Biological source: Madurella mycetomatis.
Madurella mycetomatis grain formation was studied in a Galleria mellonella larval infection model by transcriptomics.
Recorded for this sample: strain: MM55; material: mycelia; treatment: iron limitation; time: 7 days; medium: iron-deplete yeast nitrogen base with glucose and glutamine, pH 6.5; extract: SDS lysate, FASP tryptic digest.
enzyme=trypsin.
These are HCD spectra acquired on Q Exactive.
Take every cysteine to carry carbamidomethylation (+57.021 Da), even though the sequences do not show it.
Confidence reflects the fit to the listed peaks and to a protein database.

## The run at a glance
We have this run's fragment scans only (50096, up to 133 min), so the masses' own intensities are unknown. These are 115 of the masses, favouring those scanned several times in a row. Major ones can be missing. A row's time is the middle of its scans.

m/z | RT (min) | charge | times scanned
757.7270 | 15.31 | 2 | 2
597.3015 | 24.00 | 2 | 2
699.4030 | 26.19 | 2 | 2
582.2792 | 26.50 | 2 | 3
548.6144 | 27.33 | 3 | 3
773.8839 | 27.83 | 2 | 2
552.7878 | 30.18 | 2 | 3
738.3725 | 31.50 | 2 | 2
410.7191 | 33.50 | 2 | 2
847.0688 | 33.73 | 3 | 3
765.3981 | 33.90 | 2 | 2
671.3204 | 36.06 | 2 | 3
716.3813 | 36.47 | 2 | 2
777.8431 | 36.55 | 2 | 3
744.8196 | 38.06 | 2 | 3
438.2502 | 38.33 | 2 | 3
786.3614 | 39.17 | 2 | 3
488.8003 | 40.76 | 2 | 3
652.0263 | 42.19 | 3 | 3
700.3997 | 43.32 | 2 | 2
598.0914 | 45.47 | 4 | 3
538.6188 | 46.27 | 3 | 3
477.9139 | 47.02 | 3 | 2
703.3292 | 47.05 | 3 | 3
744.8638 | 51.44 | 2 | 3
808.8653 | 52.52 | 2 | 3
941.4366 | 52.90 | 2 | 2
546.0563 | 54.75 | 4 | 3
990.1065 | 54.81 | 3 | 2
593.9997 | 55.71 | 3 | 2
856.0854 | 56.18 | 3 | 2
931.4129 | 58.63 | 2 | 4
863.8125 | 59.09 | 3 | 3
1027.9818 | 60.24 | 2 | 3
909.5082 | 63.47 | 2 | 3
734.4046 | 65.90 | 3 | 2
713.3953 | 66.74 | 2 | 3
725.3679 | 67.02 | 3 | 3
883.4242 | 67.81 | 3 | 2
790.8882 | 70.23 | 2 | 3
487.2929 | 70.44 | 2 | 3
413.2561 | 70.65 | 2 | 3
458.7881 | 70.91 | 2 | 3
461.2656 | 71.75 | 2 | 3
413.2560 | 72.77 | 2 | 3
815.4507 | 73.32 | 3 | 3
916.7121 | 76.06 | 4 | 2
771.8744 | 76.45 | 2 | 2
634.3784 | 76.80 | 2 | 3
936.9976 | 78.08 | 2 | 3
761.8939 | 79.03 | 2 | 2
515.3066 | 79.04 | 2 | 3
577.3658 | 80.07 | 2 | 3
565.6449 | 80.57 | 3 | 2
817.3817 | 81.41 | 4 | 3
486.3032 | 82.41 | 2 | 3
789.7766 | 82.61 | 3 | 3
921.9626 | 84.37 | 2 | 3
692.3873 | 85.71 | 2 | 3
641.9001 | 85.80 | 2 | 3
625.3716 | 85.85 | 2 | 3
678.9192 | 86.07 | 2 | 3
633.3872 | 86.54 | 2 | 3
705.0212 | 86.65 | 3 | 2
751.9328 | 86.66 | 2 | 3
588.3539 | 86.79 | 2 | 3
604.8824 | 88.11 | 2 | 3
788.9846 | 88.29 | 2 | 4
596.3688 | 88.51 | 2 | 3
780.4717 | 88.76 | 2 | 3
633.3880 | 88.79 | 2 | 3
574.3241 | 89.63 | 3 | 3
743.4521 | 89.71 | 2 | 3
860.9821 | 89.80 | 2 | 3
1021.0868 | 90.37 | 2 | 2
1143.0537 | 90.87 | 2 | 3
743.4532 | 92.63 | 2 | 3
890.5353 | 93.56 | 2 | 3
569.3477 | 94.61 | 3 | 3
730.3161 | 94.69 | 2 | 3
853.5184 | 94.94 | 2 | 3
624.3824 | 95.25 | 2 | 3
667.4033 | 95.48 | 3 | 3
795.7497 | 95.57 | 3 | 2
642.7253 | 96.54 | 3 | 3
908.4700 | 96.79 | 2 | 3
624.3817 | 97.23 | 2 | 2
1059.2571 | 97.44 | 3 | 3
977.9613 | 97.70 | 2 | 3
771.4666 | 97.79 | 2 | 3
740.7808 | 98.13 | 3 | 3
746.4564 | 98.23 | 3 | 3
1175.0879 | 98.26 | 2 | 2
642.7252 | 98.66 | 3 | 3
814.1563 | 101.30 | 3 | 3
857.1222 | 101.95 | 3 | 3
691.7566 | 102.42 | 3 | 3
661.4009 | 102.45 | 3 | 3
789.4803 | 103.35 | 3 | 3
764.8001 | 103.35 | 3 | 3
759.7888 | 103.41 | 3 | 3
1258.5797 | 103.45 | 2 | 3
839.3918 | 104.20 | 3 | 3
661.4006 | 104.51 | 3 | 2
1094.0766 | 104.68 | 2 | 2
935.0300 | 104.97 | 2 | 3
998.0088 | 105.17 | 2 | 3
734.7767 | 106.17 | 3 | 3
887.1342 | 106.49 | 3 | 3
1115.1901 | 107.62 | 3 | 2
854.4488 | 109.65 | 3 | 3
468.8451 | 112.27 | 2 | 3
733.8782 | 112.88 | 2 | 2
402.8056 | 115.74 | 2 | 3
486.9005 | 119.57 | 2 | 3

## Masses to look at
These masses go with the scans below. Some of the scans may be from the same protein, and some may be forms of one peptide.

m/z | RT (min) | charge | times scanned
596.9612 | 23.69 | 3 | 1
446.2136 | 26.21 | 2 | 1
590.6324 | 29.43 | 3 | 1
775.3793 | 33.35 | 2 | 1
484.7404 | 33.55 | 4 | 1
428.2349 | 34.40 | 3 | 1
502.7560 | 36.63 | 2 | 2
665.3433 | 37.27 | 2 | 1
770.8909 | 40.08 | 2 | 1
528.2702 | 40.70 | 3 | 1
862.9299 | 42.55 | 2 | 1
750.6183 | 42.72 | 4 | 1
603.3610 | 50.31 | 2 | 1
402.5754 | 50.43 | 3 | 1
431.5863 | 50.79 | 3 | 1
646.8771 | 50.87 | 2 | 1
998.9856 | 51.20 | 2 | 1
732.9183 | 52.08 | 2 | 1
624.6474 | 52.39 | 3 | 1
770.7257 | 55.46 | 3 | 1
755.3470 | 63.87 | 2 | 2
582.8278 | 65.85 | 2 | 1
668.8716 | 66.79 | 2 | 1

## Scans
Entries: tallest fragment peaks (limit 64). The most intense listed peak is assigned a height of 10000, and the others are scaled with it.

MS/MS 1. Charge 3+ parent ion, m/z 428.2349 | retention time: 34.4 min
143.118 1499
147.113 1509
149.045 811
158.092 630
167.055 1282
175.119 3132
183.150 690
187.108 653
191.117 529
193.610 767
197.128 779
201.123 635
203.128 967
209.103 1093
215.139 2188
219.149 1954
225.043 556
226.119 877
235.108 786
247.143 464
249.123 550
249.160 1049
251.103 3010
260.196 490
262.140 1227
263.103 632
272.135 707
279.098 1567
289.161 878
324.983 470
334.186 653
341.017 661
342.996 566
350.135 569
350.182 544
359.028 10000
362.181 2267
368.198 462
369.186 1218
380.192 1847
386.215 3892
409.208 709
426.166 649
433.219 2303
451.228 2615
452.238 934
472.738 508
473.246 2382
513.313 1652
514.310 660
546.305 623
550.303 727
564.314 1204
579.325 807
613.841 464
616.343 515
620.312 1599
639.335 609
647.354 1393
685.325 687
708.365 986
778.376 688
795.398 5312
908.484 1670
ID: EIHALVFSPNR (near certain, 99%)
Source protein: Guanine nucleotide-binding protein subunit beta-like protein (MMYC01_202663, A0A175WCS6)
Labelled peaks:
175.119  y1
289.161  y2
386.215  y3
193.610  y3++
473.246  y4
620.312  y5
380.192  b3
451.228  b4
226.119  b4++
564.314  b5
158.092  y1-NH3
272.135  y2-NH3
369.186  y3-NH3
362.181  b3-H2O
433.219  b4-H2O
546.305  b5-H2O
215.139  a2

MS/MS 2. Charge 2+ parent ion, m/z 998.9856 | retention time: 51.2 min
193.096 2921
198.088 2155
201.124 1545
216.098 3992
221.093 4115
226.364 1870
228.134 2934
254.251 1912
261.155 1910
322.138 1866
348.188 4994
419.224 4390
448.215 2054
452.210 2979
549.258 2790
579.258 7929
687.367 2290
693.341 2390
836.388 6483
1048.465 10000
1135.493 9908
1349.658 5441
ID: GYINTVTISPDGSLCASGGK (near certain, 99%)
Source protein: Guanine nucleotide-binding protein subunit beta-like protein (MMYC01_202663, A0A175WCS6)
Labelled peaks:
261.155  y3
348.188  y4
419.224  y5
579.258  y6
836.388  y9
1048.465  y11
1135.493  y12
1349.658  y14
221.093  b2
448.215  b4
549.258  b5
193.096  a2
198.088  NT-H2O internal
201.124  TV internal
216.098  NT internal
228.134  IN internal

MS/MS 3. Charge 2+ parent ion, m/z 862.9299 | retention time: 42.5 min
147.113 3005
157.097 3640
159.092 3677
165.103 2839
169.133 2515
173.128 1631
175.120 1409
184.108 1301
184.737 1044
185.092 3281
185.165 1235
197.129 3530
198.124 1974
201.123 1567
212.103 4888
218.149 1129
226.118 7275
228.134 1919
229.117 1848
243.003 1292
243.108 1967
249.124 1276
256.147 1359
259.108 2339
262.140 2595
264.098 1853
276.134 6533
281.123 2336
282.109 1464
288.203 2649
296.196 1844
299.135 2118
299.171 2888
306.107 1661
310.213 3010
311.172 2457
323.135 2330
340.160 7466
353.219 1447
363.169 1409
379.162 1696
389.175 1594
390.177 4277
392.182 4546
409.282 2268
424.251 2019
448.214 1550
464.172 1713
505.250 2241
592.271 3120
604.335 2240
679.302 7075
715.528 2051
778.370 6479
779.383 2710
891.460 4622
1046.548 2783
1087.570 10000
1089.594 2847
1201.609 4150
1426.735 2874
ID: SPNPQNPVIVSSGWDK (near certain, 99%)
Source protein: Guanine nucleotide-binding protein subunit beta-like protein (MMYC01_202663, A0A175WCS6)
Labelled peaks:
147.113  y1
262.140  y2
448.214  y3
505.250  y4
592.271  y5
679.302  y6
778.370  y7
891.460  y8
1087.570  y10
1201.609  y11
1426.735  y13
185.092  b2
299.135  b3
1046.548  b10
281.123  b3-H2O
282.109  b3-NH3
379.162  b4-NH3
157.097  a2
310.213  PVI internal
311.172  NPV internal
340.160  NPQ internal
409.282  PVIV internal
159.092  immonium W

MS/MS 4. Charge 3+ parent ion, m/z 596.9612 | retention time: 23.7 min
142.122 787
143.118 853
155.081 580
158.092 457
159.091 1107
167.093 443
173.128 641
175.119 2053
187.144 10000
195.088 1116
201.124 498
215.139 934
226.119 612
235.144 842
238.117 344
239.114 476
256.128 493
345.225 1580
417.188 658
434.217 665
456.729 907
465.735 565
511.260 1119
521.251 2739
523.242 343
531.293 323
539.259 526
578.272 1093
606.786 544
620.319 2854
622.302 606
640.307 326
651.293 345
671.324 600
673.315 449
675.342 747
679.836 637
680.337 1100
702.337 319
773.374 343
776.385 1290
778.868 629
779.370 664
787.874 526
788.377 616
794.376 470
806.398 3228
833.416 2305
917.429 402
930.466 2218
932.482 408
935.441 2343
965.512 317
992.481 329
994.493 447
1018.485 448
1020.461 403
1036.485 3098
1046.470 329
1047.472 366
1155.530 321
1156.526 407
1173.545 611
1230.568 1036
ID: TITDKGHTEWVSCVR (near certain, 99%)
Source protein: Guanine nucleotide-binding protein subunit beta-like protein (MMYC01_202663, A0A175WCS6)
Labelled peaks:
175.119  y1
434.217  y3
521.251  y4
620.319  y5
806.398  y6
935.441  y7
1036.485  y8
1173.545  y9
1230.568  y10
679.836  y11++
787.874  y13++
215.139  b2
158.092  y1-NH3
417.188  y3-NH3
917.429  y7-H2O
1018.485  y8-H2O
1155.530  y9-H2O
1156.526  y9-NH3
578.272  y9-H2O++
606.786  y10-H2O++
671.324  y11-NH3++
778.868  y13-H2O++
187.144  a2
167.093  GH-CO internal
195.088  GH internal
239.114  HT internal
159.091  immonium W
779.370  y13-H2O++ 13C
788.377  y13++ 13C

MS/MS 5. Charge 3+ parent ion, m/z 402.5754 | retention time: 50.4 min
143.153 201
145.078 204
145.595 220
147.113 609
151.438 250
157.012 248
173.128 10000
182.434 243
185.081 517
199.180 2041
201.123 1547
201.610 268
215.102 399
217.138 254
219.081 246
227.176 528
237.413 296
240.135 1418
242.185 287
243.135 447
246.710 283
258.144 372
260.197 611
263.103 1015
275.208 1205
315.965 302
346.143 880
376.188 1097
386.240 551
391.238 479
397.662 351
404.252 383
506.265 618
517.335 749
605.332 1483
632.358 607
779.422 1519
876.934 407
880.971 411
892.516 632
ID: SIIIFDLEKK (near certain, 99%)
Source protein: Guanine nucleotide-binding protein subunit beta-like protein (MMYC01_202663, A0A175WCS6)
Labelled peaks:
147.113  y1
275.208  y2
404.252  y3
517.335  y4
632.358  y5
892.516  y7
201.123  b2
386.240  y3-H2O
173.128  a2
199.180  II-CO internal
227.176  II internal
240.135  EK-H2O internal
243.135  LE internal
258.144  EK internal
263.103  FD internal
376.188  IFD internal

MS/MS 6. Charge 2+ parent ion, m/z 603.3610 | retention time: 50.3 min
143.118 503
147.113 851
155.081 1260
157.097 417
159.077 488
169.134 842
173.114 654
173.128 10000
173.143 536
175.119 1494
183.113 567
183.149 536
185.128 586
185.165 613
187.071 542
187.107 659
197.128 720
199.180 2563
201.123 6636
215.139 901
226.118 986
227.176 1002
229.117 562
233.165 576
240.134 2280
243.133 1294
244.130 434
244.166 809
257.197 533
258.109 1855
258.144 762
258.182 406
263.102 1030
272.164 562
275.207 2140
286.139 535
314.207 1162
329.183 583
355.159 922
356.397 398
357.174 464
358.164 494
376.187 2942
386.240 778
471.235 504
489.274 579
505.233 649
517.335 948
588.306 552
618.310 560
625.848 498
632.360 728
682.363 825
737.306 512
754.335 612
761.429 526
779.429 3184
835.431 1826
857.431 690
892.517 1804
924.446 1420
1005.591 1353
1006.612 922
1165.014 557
The same neutral mass as scan 5, in a different charge state and at about the same time. The peaks in common include that scan's b2, y1, y2, y4, y5 and y7.
ID: SIIIFDLEKK (near certain, 99%)
Source protein: Guanine nucleotide-binding protein subunit beta-like protein (MMYC01_202663, A0A175WCS6)
Labelled peaks:
147.113  y1
275.207  y2
517.335  y4
632.360  y5
779.429  y6
892.517  y7
1005.591  y8
201.123  b2
314.207  b3
257.197  y2-H2O
258.182  y2-NH3
386.240  y3-H2O
183.113  b2-H2O
173.128  a2
199.180  II-CO internal
215.139  LE-CO internal
227.176  II internal
229.117  DL internal
240.134  EK-H2O internal
243.133  LE internal
258.144  EK internal
263.102  FD internal
376.187  IFD internal
489.274  IIFD internal
505.233  FDLE internal

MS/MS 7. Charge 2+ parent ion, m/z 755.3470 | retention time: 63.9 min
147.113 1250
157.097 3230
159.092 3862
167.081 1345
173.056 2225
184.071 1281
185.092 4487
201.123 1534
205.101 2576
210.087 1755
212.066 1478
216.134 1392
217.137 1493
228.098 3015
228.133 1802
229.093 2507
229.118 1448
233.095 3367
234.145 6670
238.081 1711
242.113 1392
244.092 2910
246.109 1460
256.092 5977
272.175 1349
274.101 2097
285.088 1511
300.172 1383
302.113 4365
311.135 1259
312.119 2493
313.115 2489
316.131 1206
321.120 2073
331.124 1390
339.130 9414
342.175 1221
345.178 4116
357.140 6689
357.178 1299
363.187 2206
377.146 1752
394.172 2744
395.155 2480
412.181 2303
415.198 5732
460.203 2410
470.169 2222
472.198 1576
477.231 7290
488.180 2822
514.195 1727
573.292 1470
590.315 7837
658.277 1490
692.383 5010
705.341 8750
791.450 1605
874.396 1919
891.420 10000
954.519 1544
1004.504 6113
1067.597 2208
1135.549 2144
ID: DGTTMLWDLNESK (near certain, 99%)
Source protein: Guanine nucleotide-binding protein subunit beta-like protein (MMYC01_202663, A0A175WCS6)
Labelled peaks:
147.113  y1
234.145  y2
363.187  y3
477.231  y4
590.315  y5
705.341  y6
891.420  y7
1004.504  y8
1135.549  y9
173.056  b2
274.101  b3
216.134  y2-H2O
345.178  y3-H2O
460.203  y4-NH3
573.292  y5-NH3
874.396  y7-NH3
256.092  b3-H2O
357.140  b4-H2O
488.180  b5-H2O
246.109  a3
201.123  DL-CO internal
205.101  TM-CO internal
228.133  LN internal
229.118  DL internal
233.095  TM internal
244.092  NE internal
272.175  LW-CO internal
300.172  LW internal
302.113  WD internal
313.115  NES-H2O internal
331.124  NES internal
357.178  LNE internal
415.198  LWD internal
159.092  immonium W
Likely also present: NNLNPDWDEVLYVPVHSPR, 3+, precursor 755.38. Ions: b2 229.093, b3 342.175, y6 692.383, y7 791.450, y8 954.519, y9 1067.597

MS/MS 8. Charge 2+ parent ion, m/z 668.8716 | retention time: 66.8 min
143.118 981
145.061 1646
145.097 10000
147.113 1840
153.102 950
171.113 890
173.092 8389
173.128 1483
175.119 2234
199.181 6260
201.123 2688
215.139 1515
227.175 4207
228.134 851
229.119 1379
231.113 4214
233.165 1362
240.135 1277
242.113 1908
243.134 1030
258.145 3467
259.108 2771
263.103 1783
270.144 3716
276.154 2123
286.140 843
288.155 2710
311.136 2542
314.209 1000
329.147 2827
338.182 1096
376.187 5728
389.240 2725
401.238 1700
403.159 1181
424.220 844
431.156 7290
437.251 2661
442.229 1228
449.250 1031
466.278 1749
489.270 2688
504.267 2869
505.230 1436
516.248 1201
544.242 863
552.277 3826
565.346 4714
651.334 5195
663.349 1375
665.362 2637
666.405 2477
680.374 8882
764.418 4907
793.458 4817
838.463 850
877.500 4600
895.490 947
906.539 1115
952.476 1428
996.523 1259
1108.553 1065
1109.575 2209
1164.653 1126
ID: TASSIIIFDLEK (near certain, 99%)
Source protein: Guanine nucleotide-binding protein subunit beta-like protein (MMYC01_202663, A0A175WCS6)
Labelled peaks:
147.113  y1
276.154  y2
389.240  y3
504.267  y4
651.334  y5
764.418  y6
877.500  y7
1164.653  y10
173.092  b2
258.145  y2-H2O
242.113  b3-H2O
329.147  b4-H2O
442.229  b5-H2O
145.097  a2
270.144  SSI-H2O internal
288.155  SSI internal
314.209  SII internal
376.187  IFD internal
401.238  SSII internal
489.270  IIFD internal
505.230  FDLE internal

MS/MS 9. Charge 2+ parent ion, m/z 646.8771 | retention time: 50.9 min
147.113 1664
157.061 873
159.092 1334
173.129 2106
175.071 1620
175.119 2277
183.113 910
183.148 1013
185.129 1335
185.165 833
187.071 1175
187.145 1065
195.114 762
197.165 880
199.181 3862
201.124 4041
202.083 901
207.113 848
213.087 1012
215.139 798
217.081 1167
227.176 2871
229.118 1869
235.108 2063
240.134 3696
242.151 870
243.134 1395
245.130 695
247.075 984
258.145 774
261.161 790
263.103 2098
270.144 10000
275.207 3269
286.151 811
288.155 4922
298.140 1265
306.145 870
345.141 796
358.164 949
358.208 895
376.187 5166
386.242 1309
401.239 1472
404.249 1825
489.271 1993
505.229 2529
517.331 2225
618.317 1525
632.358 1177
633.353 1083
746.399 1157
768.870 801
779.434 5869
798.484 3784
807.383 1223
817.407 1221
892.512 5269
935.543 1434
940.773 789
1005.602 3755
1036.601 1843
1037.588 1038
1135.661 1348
Compared with scan 6, this peptide measures about 87.03 Da heavier. Recurring here: that scan's y1, y2, y4, y5, y6, y7 and y8. Shifted by that mass: scan 6's b2 to 288.155 (b3 here), b3 to 401.239 (b4 here).
ID: SSIIIFDLEKK (near certain, 99%)
Source protein: Guanine nucleotide-binding protein subunit beta-like protein (MMYC01_202663, A0A175WCS6)
Labelled peaks:
147.113  y1
275.207  y2
404.249  y3
517.331  y4
632.358  y5
779.434  y6
892.512  y7
1005.602  y8
175.071  b2
288.155  b3
401.239  b4
386.242  y3-H2O
157.061  b2-H2O
270.144  b3-H2O
376.187  IFD internal
489.271  IIFD internal
505.229  FDLE internal

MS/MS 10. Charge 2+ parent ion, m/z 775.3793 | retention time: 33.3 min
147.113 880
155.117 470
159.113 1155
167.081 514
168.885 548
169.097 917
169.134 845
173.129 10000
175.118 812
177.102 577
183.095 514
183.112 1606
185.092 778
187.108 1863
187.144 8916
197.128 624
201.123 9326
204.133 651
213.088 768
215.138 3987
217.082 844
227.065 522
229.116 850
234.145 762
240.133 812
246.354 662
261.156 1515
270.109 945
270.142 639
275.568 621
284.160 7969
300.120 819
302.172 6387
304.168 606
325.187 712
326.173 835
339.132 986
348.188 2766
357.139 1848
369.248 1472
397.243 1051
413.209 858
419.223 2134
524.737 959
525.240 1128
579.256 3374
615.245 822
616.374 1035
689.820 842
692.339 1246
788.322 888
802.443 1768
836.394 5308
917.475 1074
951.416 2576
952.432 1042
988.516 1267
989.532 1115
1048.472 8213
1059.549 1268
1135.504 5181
Against scan 2, the neutral mass is about 447.21 Da lighter. The peaks in common include scan 2's y3, y4, y5, y6, y9, y11 and y12.
ID: TVTISPDGSLCASGGK (near certain, 99%)
Source protein: Guanine nucleotide-binding protein subunit beta-like protein (MMYC01_202663, A0A175WCS6)
Labelled peaks:
147.113  y1
204.133  y2
261.156  y3
348.188  y4
419.223  y5
579.256  y6
692.339  y7
836.394  y9
951.416  y10
1048.472  y11
524.737  y11++
1135.504  y12
201.123  b2
302.172  b3
187.108  y2-NH3
183.112  b2-H2O
284.160  b3-H2O
397.243  b4-H2O
173.129  a2
167.081  SP-H2O internal
185.092  SP internal
187.144  TI-CO internal
197.128  TI-H2O internal
213.088  PD internal
215.138  TI internal
270.109  PDG internal
300.120  SPD internal
357.139  SPDG internal
525.240  y11++ 13C

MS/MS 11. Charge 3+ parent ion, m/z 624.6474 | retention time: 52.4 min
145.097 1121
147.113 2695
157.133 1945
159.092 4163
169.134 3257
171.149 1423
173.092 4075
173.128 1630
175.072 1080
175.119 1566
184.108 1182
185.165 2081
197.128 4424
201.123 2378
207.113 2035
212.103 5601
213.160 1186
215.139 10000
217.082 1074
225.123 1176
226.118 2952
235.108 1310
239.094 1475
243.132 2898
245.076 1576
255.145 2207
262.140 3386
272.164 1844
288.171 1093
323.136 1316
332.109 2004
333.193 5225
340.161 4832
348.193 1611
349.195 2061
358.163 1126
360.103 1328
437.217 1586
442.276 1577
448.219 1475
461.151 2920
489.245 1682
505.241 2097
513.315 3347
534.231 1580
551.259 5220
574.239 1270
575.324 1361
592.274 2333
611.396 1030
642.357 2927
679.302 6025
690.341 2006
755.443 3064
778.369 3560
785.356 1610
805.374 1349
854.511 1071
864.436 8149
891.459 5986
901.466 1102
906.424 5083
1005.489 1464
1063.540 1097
Compared with scan 3, the neutral mass is about 147.08 Da heavier. Recurring here: that scan's y1, y2, y3, y4, y5, y6, y7 and y8.
ID: FSPNPQNPVIVSSGWDK (near certain, 99%)
Source protein: Guanine nucleotide-binding protein subunit beta-like protein (MMYC01_202663, A0A175WCS6)
Labelled peaks:
147.113  y1
262.140  y2
448.219  y3
505.241  y4
592.274  y5
679.302  y6
778.369  y7
891.459  y8
235.108  b2
785.356  b7
207.113  a2
340.161  NPQ internal
437.217  PNPQ internal
551.259  PNPQN internal
159.092  immonium W

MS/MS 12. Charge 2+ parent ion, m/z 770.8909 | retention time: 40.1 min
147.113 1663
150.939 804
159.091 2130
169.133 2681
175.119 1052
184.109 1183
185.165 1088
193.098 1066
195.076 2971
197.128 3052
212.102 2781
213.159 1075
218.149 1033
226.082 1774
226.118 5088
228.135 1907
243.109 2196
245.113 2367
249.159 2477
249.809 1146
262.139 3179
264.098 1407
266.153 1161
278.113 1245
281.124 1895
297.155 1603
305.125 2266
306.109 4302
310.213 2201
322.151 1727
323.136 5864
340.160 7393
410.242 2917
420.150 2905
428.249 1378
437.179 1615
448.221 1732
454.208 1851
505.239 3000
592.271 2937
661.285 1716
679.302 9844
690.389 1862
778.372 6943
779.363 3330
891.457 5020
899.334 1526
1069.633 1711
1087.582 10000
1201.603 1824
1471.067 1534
Against scan 3, the neutral mass is about 184.08 Da lighter. The peaks in common include scan 3's y2, y3, y4, y5, y6, y7, y8 and y10.
ID: NPQNPVIVSSGWDK (near certain, 99%)
Source protein: Guanine nucleotide-binding protein subunit beta-like protein (MMYC01_202663, A0A175WCS6)
Labelled peaks:
147.113  y1
262.139  y2
448.221  y3
505.239  y4
592.271  y5
679.302  y6
778.372  y7
891.457  y8
1087.582  y10
212.102  b2
340.160  b3
454.208  b4
245.113  y2-NH3
661.285  y6-H2O
195.076  b2-NH3
322.151  b3-H2O
323.136  b3-NH3
437.179  b4-NH3
184.109  a2
169.133  PV-CO internal
185.165  VI-CO internal
197.128  PV internal
213.159  VI internal
226.118  PQ internal
243.109  QN internal
310.213  PVI internal
159.091  immonium W

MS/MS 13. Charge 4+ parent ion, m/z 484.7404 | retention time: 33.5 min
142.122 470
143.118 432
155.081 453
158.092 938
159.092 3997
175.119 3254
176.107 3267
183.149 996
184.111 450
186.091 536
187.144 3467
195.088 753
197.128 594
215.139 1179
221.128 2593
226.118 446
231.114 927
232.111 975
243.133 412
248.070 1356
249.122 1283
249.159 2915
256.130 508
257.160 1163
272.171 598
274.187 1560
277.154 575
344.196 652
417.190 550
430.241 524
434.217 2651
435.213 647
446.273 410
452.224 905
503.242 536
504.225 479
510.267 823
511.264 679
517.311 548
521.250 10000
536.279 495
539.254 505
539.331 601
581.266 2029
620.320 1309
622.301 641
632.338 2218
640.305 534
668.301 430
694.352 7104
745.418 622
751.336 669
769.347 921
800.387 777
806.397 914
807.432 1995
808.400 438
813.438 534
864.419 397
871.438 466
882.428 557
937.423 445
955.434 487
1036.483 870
Compared with scan 4, this peptide measures about 147.07 Da heavier. Shared peaks include scan 4's y1, y3, y4, y5, y6 and y8.
ID: FTITDKGHTEWVSCVR (near certain, 99%)
Source protein: Guanine nucleotide-binding protein subunit beta-like protein (MMYC01_202663, A0A175WCS6)
Labelled peaks:
175.119  y1
274.187  y2
434.217  y3
521.250  y4
620.320  y5
806.397  y6
1036.483  y8
249.122  b2
158.092  y1-NH3
257.160  y2-NH3
417.190  y3-NH3
503.242  y4-H2O
504.225  y4-NH3
231.114  b2-H2O
344.196  b3-H2O
221.128  a2
187.144  TI-CO internal
195.088  GH internal
197.128  TI-H2O internal
215.139  TI internal
248.070  SC internal
159.092  immonium W

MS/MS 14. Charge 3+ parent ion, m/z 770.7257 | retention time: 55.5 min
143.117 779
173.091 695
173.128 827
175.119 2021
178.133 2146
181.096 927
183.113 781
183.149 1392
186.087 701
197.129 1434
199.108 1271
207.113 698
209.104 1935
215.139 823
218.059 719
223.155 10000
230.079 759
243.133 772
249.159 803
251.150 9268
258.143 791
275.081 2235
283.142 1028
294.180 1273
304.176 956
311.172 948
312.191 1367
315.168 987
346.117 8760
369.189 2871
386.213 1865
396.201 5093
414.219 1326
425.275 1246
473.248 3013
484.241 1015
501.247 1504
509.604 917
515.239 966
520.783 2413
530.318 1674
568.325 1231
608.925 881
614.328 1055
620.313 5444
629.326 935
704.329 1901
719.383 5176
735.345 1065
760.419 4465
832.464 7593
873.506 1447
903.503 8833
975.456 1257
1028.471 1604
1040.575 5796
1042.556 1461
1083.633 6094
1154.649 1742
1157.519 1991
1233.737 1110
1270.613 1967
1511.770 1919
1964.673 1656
Relative to scan 1, the neutral mass is about 1027.47 Da heavier. Shared peaks include scan 1's y1, y3, y4 and y5.
ID: HLYSLNANDEIHALVFSPNR (near certain, 99%)
Source protein: Guanine nucleotide-binding protein subunit beta-like protein (MMYC01_202663, A0A175WCS6)
Labelled peaks:
175.119  y1
386.213  y3
473.248  y4
620.313  y5
719.383  y6
832.464  y7
903.503  y8
1040.575  y9
520.783  y9++
1511.770  y13
251.150  b2
501.247  b4
614.328  b5
1028.471  b9
1157.519  b10
1270.613  b11
704.329  b12++
369.189  y3-NH3
568.325  y10-H2O++
396.201  b3-H2O
223.155  a2
186.087  NA internal
209.104  HA internal
215.139  EI-CO internal
230.079  ND internal
243.133  EI internal
315.168  SLN internal

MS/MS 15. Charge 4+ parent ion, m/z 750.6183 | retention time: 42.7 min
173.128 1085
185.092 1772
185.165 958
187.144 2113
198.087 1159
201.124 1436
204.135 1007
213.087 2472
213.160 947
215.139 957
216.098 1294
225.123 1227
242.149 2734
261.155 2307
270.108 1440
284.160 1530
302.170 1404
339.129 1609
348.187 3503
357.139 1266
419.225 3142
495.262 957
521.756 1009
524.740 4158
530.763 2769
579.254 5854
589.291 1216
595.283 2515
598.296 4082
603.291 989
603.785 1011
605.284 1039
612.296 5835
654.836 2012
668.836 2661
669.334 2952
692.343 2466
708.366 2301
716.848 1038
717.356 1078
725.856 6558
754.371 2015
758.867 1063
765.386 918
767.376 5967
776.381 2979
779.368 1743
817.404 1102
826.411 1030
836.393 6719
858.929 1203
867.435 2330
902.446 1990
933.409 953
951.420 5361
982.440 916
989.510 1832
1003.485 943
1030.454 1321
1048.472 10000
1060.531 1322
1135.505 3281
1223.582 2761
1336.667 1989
Compared with scan 2, this peptide measures about 1002.49 Da heavier. Shared peaks include scan 2's y3, y4, y5, y6, y9, y11 and y12. Moved by the same mass: that scan's b2 to 1223.582 (b11 here).
ID: LQTDHIGHTGYINTVTISPDGSLCASGGK (near certain, 99%)
Source protein: Guanine nucleotide-binding protein subunit beta-like protein (MMYC01_202663, A0A175WCS6)
Labelled peaks:
204.135  y2
261.155  y3
348.187  y4
419.225  y5
579.254  y6
692.343  y7
779.368  y8
836.393  y9
951.420  y10
1048.472  y11
524.740  y11++
1135.505  y12
242.149  b2
595.283  b5
708.366  b6
765.386  b7
902.446  b8
1003.485  b9
530.763  b10++
1223.582  b11
612.296  b11++
1336.667  b12
668.836  b12++
725.856  b13++
776.381  b14++
933.409  y10-H2O
1030.454  y11-H2O
225.123  b2-NH3
521.756  b10-H2O++
603.291  b11-H2O++
603.785  b11-NH3++
716.848  b13-H2O++
767.376  b14-H2O++
817.404  b15-NH3++
867.435  b16-H2O++
173.128  TV-CO internal
185.092  SP internal
187.144  TI-CO internal
198.087  NT-H2O internal
201.124  TV internal
213.087  PD internal
215.139  TI internal
216.098  NT internal
270.108  PDG internal
284.160  TVT-H2O internal
302.170  TVT internal
357.139  SPDG internal
669.334  b12++ 13C

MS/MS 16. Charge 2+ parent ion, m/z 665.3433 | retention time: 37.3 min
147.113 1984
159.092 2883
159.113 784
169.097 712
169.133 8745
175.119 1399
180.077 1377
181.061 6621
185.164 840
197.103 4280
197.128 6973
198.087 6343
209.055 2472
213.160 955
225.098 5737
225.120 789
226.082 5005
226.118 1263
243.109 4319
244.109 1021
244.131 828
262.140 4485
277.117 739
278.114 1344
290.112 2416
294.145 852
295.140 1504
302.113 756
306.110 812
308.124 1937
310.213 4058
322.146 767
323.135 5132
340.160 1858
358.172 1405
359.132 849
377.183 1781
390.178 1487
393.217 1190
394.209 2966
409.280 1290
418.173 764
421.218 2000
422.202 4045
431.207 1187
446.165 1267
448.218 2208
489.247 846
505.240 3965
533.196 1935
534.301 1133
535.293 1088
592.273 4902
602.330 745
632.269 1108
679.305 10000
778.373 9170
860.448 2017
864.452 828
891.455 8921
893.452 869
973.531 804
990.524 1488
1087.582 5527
Relative to scan 12, the neutral mass is about 211.10 Da lighter. The peaks in common include scan 12's y2, y3, y4, y5, y6, y7, y8 and y10. Shifted by that mass: scan 12's b4 to 243.109 (b2 here).
ID: QNPVIVSSGWDK (near certain, 99%)
Source protein: Guanine nucleotide-binding protein subunit beta-like protein (MMYC01_202663, A0A175WCS6)
Labelled peaks:
147.113  y1
262.140  y2
448.218  y3
505.240  y4
592.273  y5
679.305  y6
778.373  y7
891.455  y8
990.524  y9
1087.582  y10
243.109  b2
340.160  b3
244.131  y2-H2O
225.098  b2-H2O
226.082  b2-NH3
323.135  b3-NH3
421.218  b4-H2O
422.202  b4-NH3
534.301  b5-H2O
535.293  b5-NH3
864.452  b9-H2O
169.133  PV-CO internal
185.164  VI-CO internal
197.128  PV internal
213.160  VI internal
244.109  GW internal
302.113  WD internal
310.213  PVI internal
359.132  GWD internal
409.280  PVIV internal
418.173  SSGW internal
446.165  SGWD internal
159.092  immonium W

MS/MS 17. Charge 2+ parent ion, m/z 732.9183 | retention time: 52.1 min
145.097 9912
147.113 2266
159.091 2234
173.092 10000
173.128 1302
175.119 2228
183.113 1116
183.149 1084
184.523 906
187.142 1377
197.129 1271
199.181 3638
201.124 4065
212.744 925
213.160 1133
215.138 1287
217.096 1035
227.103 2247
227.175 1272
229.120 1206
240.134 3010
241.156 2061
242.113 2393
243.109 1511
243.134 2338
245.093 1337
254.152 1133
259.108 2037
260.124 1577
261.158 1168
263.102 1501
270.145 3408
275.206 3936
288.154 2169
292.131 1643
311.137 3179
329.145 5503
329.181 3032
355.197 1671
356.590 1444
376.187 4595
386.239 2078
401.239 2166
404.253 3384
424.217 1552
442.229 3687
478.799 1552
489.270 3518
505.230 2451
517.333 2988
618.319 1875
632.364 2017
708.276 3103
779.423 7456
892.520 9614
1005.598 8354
Relative to scan 8, this peptide measures about 128.09 Da heavier. Recurring here: scan 8's b2 and y1. Moved by the same mass: that scan's y2 to 404.253 (y3 here), y3 to 517.333 (y4 here), y4 to 632.364 (y5 here), y5 to 779.423 (y6 here), y6 to 892.520 (y7 here).
ID: TASSIIIFDLEKK (near certain, 99%)
Source protein: Guanine nucleotide-binding protein subunit beta-like protein (MMYC01_202663, A0A175WCS6)
Labelled peaks:
147.113  y1
275.206  y2
404.253  y3
517.333  y4
632.364  y5
779.423  y6
892.520  y7
1005.598  y8
173.092  b2
260.124  b3
386.239  y3-H2O
242.113  b3-H2O
329.145  b4-H2O
442.229  b5-H2O
145.097  a2
173.128  SI-CO internal
183.113  SI-H2O internal
199.181  II-CO internal
201.124  SI internal
215.138  LE-CO internal
227.175  II internal
229.120  DL internal
243.134  LE internal
261.158  IF internal
263.102  FD internal
270.145  SSI-H2O internal
288.154  SSI internal
376.187  IFD internal
401.239  SSII internal
489.270  IIFD internal
505.230  FDLE internal

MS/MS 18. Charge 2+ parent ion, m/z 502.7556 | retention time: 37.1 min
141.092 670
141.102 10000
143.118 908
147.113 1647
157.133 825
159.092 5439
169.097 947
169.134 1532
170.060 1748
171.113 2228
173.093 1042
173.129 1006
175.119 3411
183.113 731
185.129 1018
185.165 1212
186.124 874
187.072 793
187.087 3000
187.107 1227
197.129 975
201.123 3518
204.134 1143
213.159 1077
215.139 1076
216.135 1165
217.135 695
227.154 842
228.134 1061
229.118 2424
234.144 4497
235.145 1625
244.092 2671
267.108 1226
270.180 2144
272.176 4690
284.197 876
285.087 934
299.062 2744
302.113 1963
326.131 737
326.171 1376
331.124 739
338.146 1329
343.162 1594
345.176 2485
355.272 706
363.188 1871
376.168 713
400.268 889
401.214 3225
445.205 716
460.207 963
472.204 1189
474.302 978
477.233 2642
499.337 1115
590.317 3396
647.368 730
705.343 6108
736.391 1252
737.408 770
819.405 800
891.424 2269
Against scan 7, the neutral mass is about 505.18 Da lighter. Recurring here: scan 7's y1, y2, y3, y4, y5, y6 and y7.
ID: LWDLNESK (near certain, 99%)
Source protein: Guanine nucleotide-binding protein subunit beta-like protein (MMYC01_202663, A0A175WCS6)
Labelled peaks:
147.113  y1
234.144  y2
363.188  y3
477.233  y4
590.317  y5
705.343  y6
891.424  y7
216.135  y2-H2O
345.176  y3-H2O
460.207  y4-NH3
272.176  a2
331.124  NES internal
343.162  DLN internal
472.204  DLNE internal
159.092  immonium W

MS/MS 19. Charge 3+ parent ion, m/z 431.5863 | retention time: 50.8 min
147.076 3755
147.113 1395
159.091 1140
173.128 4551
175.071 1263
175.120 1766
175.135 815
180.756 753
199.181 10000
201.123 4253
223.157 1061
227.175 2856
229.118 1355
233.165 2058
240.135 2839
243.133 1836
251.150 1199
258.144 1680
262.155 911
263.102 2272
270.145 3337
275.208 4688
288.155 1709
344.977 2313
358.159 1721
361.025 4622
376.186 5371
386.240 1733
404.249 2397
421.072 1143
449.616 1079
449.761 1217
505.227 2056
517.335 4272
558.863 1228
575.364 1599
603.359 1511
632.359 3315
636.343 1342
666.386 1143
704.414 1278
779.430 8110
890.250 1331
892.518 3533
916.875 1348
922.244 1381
Same neutral mass as scan 9, in a different charge state and at about the same time. The peaks in common include scan 9's b3, y1, y2, y3, y4, y5, y6 and y7.
ID: SSIIIFDLEKK (near certain, 99%)
Source protein: Guanine nucleotide-binding protein subunit beta-like protein (MMYC01_202663, A0A175WCS6)
Labelled peaks:
147.113  y1
275.208  y2
404.249  y3
517.335  y4
632.359  y5
779.430  y6
892.518  y7
603.359  y10++
175.071  b2
288.155  b3
386.240  y3-H2O
270.145  b3-H2O
147.076  a2
358.159  DLE internal
376.186  IFD internal
505.227  FDLE internal

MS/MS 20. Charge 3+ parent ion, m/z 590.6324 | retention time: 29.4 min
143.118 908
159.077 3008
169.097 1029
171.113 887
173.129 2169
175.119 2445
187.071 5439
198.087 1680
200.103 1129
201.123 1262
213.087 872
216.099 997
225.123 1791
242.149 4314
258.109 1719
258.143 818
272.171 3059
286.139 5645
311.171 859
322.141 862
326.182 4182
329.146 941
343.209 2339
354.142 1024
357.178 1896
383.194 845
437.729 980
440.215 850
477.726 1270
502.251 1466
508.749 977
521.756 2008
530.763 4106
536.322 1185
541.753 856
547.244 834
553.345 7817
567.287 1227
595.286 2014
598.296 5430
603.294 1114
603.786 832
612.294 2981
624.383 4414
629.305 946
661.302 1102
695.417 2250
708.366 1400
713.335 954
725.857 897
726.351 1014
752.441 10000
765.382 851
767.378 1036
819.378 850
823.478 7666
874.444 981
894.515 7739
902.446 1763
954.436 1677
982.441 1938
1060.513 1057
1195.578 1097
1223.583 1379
Against scan 15, this peptide measures about 1229.57 Da lighter. Shared peaks include that scan's b5, b6, b7, b8, b10++, b11, b11++ and b13++.
ID: LQTDHIGHTGYINTVT (near certain, 99%)
Source protein: Guanine nucleotide-binding protein subunit beta-like protein (MMYC01_202663, A0A175WCS6)
Labelled peaks:
242.149  b2
595.286  b5
708.366  b6
765.382  b7
383.194  b7++
902.446  b8
502.251  b9++
1060.513  b10
530.763  b10++
1223.583  b11
612.294  b11++
725.857  b13++
201.123  y2-H2O
225.123  b2-NH3
440.215  b4-H2O
521.756  b10-H2O++
603.294  b11-H2O++
603.786  b11-NH3++
567.287  a5
1195.578  a11
322.141  TGY internal
354.142  TDH internal

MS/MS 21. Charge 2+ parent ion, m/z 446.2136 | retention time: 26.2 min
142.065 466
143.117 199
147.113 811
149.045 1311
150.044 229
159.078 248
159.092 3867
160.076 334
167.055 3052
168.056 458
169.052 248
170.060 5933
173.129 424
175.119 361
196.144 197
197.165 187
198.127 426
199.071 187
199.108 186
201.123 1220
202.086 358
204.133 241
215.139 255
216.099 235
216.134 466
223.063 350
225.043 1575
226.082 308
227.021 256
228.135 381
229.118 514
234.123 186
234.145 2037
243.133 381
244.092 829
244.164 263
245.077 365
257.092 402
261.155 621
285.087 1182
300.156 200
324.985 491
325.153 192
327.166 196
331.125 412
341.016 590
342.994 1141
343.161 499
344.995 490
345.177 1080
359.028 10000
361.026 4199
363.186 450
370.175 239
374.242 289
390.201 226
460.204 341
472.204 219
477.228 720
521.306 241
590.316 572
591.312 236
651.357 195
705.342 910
Against scan 18, the neutral mass is about 113.08 Da lighter. The peaks in common include that scan's y1, y2, y3, y4, y5 and y6.
ID: WDLNESK (near certain, 99%)
Source protein: Guanine nucleotide-binding protein subunit beta-like protein (MMYC01_202663, A0A175WCS6)
Labelled peaks:
147.113  y1
234.145  y2
363.186  y3
477.228  y4
590.316  y5
705.342  y6
216.134  y2-H2O
345.177  y3-H2O
460.204  y4-NH3
331.125  NES internal
343.161  DLN internal
472.204  DLNE internal
159.092  immonium W

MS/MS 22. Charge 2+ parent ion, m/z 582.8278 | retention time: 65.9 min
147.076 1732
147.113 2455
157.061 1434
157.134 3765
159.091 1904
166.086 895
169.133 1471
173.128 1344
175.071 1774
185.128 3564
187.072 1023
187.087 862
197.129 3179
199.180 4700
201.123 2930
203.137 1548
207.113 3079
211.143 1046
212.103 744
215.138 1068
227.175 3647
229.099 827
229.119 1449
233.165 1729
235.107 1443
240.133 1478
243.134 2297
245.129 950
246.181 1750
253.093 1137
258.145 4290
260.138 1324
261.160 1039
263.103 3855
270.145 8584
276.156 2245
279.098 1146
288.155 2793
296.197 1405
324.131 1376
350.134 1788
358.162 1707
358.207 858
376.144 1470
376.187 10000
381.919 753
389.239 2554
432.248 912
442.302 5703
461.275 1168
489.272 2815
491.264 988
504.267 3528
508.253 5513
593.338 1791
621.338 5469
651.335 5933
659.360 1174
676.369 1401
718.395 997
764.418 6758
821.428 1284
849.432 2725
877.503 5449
Against scan 19, this peptide measures about 128.10 Da lighter. The peaks in common include scan 19's b2, b3 and y1. Shifted by that mass: scan 19's y3 to 276.156 (y2 here), y4 to 389.239 (y3 here), y5 to 504.267 (y4 here), y6 to 651.335 (y5 here), y7 to 764.418 (y6 here).
ID: SSIIIFDLEK (near certain, 99%)
Source protein: Guanine nucleotide-binding protein subunit beta-like protein (MMYC01_202663, A0A175WCS6)
Labelled peaks:
147.113  y1
276.156  y2
389.239  y3
504.267  y4
651.335  y5
764.418  y6
877.503  y7
175.071  b2
288.155  b3
258.145  y2-H2O
157.061  b2-H2O
270.145  b3-H2O
147.076  a2
358.162  DLE internal
376.187  IFD internal
489.272  IIFD internal

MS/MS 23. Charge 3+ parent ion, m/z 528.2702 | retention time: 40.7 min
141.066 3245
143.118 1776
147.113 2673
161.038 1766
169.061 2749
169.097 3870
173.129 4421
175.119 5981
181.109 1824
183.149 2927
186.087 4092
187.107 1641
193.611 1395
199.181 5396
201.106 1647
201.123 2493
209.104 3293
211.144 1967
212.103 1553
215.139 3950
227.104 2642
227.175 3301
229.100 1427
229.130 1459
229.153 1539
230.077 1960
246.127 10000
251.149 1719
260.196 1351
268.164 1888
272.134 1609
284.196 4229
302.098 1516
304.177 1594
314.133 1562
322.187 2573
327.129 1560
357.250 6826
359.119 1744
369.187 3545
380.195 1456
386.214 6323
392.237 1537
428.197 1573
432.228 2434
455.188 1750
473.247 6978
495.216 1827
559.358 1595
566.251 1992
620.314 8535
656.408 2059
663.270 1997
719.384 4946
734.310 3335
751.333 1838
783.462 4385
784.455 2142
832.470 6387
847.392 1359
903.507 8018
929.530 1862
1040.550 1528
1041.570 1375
Against scan 1, the neutral mass is about 300.11 Da heavier. Recurring here: that scan's y1, y3, y3++, y4 and y5. Shifted by that mass: that scan's b4 to 751.333 (b7 here).
ID: ANDEIHALVFSPNR (near certain, 99%)
Source protein: Guanine nucleotide-binding protein subunit beta-like protein (MMYC01_202663, A0A175WCS6)
Labelled peaks:
175.119  y1
386.214  y3
193.611  y3++
473.247  y4
620.314  y5
719.384  y6
832.470  y7
903.507  y8
186.087  b2
751.333  b7
272.134  y2-NH3
369.187  y3-NH3
169.061  b2-NH3
663.270  b6-NH3
734.310  b7-NH3
847.392  b8-NH3
284.196  ALV internal
322.187  IHA internal
359.119  NDE internal
380.195  EIH internal

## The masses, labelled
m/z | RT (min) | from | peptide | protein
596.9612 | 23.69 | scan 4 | TITDKGHTEWVSCVR | Guanine nucleotide-binding protein subunit beta-like protein (A0A175WCS6)
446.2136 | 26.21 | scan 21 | WDLNESK | Guanine nucleotide-binding protein subunit beta-like protein (A0A175WCS6)
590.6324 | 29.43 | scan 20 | LQTDHIGHTGYINTVT | Guanine nucleotide-binding protein subunit beta-like protein (A0A175WCS6)
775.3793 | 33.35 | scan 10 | TVTISPDGSLCASGGK | Guanine nucleotide-binding protein subunit beta-like protein (A0A175WCS6)
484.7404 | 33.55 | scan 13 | FTITDKGHTEWVSCVR | Guanine nucleotide-binding protein subunit beta-like protein (A0A175WCS6)
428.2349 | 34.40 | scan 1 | EIHALVFSPNR | Guanine nucleotide-binding protein subunit beta-like protein (A0A175WCS6)
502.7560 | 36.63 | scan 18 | LWDLNESK | Guanine nucleotide-binding protein subunit beta-like protein (A0A175WCS6)
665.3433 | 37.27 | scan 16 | QNPVIVSSGWDK | Guanine nucleotide-binding protein subunit beta-like protein (A0A175WCS6)
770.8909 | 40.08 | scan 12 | NPQNPVIVSSGWDK | Guanine nucleotide-binding protein subunit beta-like protein (A0A175WCS6)
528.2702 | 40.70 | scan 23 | ANDEIHALVFSPNR | Guanine nucleotide-binding protein subunit beta-like protein (A0A175WCS6)
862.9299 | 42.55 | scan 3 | SPNPQNPVIVSSGWDK | Guanine nucleotide-binding protein subunit beta-like protein (A0A175WCS6)
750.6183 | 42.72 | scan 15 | LQTDHIGHTGYINTVTISPDGSLCASGGK | Guanine nucleotide-binding protein subunit beta-like protein (A0A175WCS6)
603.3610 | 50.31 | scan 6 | SIIIFDLEKK | Guanine nucleotide-binding protein subunit beta-like protein (A0A175WCS6)
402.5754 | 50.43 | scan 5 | SIIIFDLEKK | Guanine nucleotide-binding protein subunit beta-like protein (A0A175WCS6)
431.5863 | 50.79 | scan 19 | SSIIIFDLEKK | Guanine nucleotide-binding protein subunit beta-like protein (A0A175WCS6)
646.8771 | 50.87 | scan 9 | SSIIIFDLEKK | Guanine nucleotide-binding protein subunit beta-like protein (A0A175WCS6)
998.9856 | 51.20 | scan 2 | GYINTVTISPDGSLCASGGK | Guanine nucleotide-binding protein subunit beta-like protein (A0A175WCS6)
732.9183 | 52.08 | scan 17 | TASSIIIFDLEKK | Guanine nucleotide-binding protein subunit beta-like protein (A0A175WCS6)
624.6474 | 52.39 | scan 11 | FSPNPQNPVIVSSGWDK | Guanine nucleotide-binding protein subunit beta-like protein (A0A175WCS6)
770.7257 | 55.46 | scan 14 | HLYSLNANDEIHALVFSPNR | Guanine nucleotide-binding protein subunit beta-like protein (A0A175WCS6)
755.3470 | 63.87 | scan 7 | DGTTMLWDLNESK | Guanine nucleotide-binding protein subunit beta-like protein (A0A175WCS6)
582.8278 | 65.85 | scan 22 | SSIIIFDLEK | Guanine nucleotide-binding protein subunit beta-like protein (A0A175WCS6)
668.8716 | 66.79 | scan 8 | TASSIIIFDLEK | Guanine nucleotide-binding protein subunit beta-like protein (A0A175WCS6)

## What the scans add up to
- Scans 1, 2, 3, 4, 5, 6, 7, 8, 9, 10, 11, 12, 13, 14, 15, 16, 17, 18, 19, 20, 21, 22 and 23: 21 peptides of Guanine nucleotide-binding protein subunit beta-like protein (MMYC01_202663, A0A175WCS6). These scans cover residues 140-172, 184-245 and 252-264 of its 316 residues.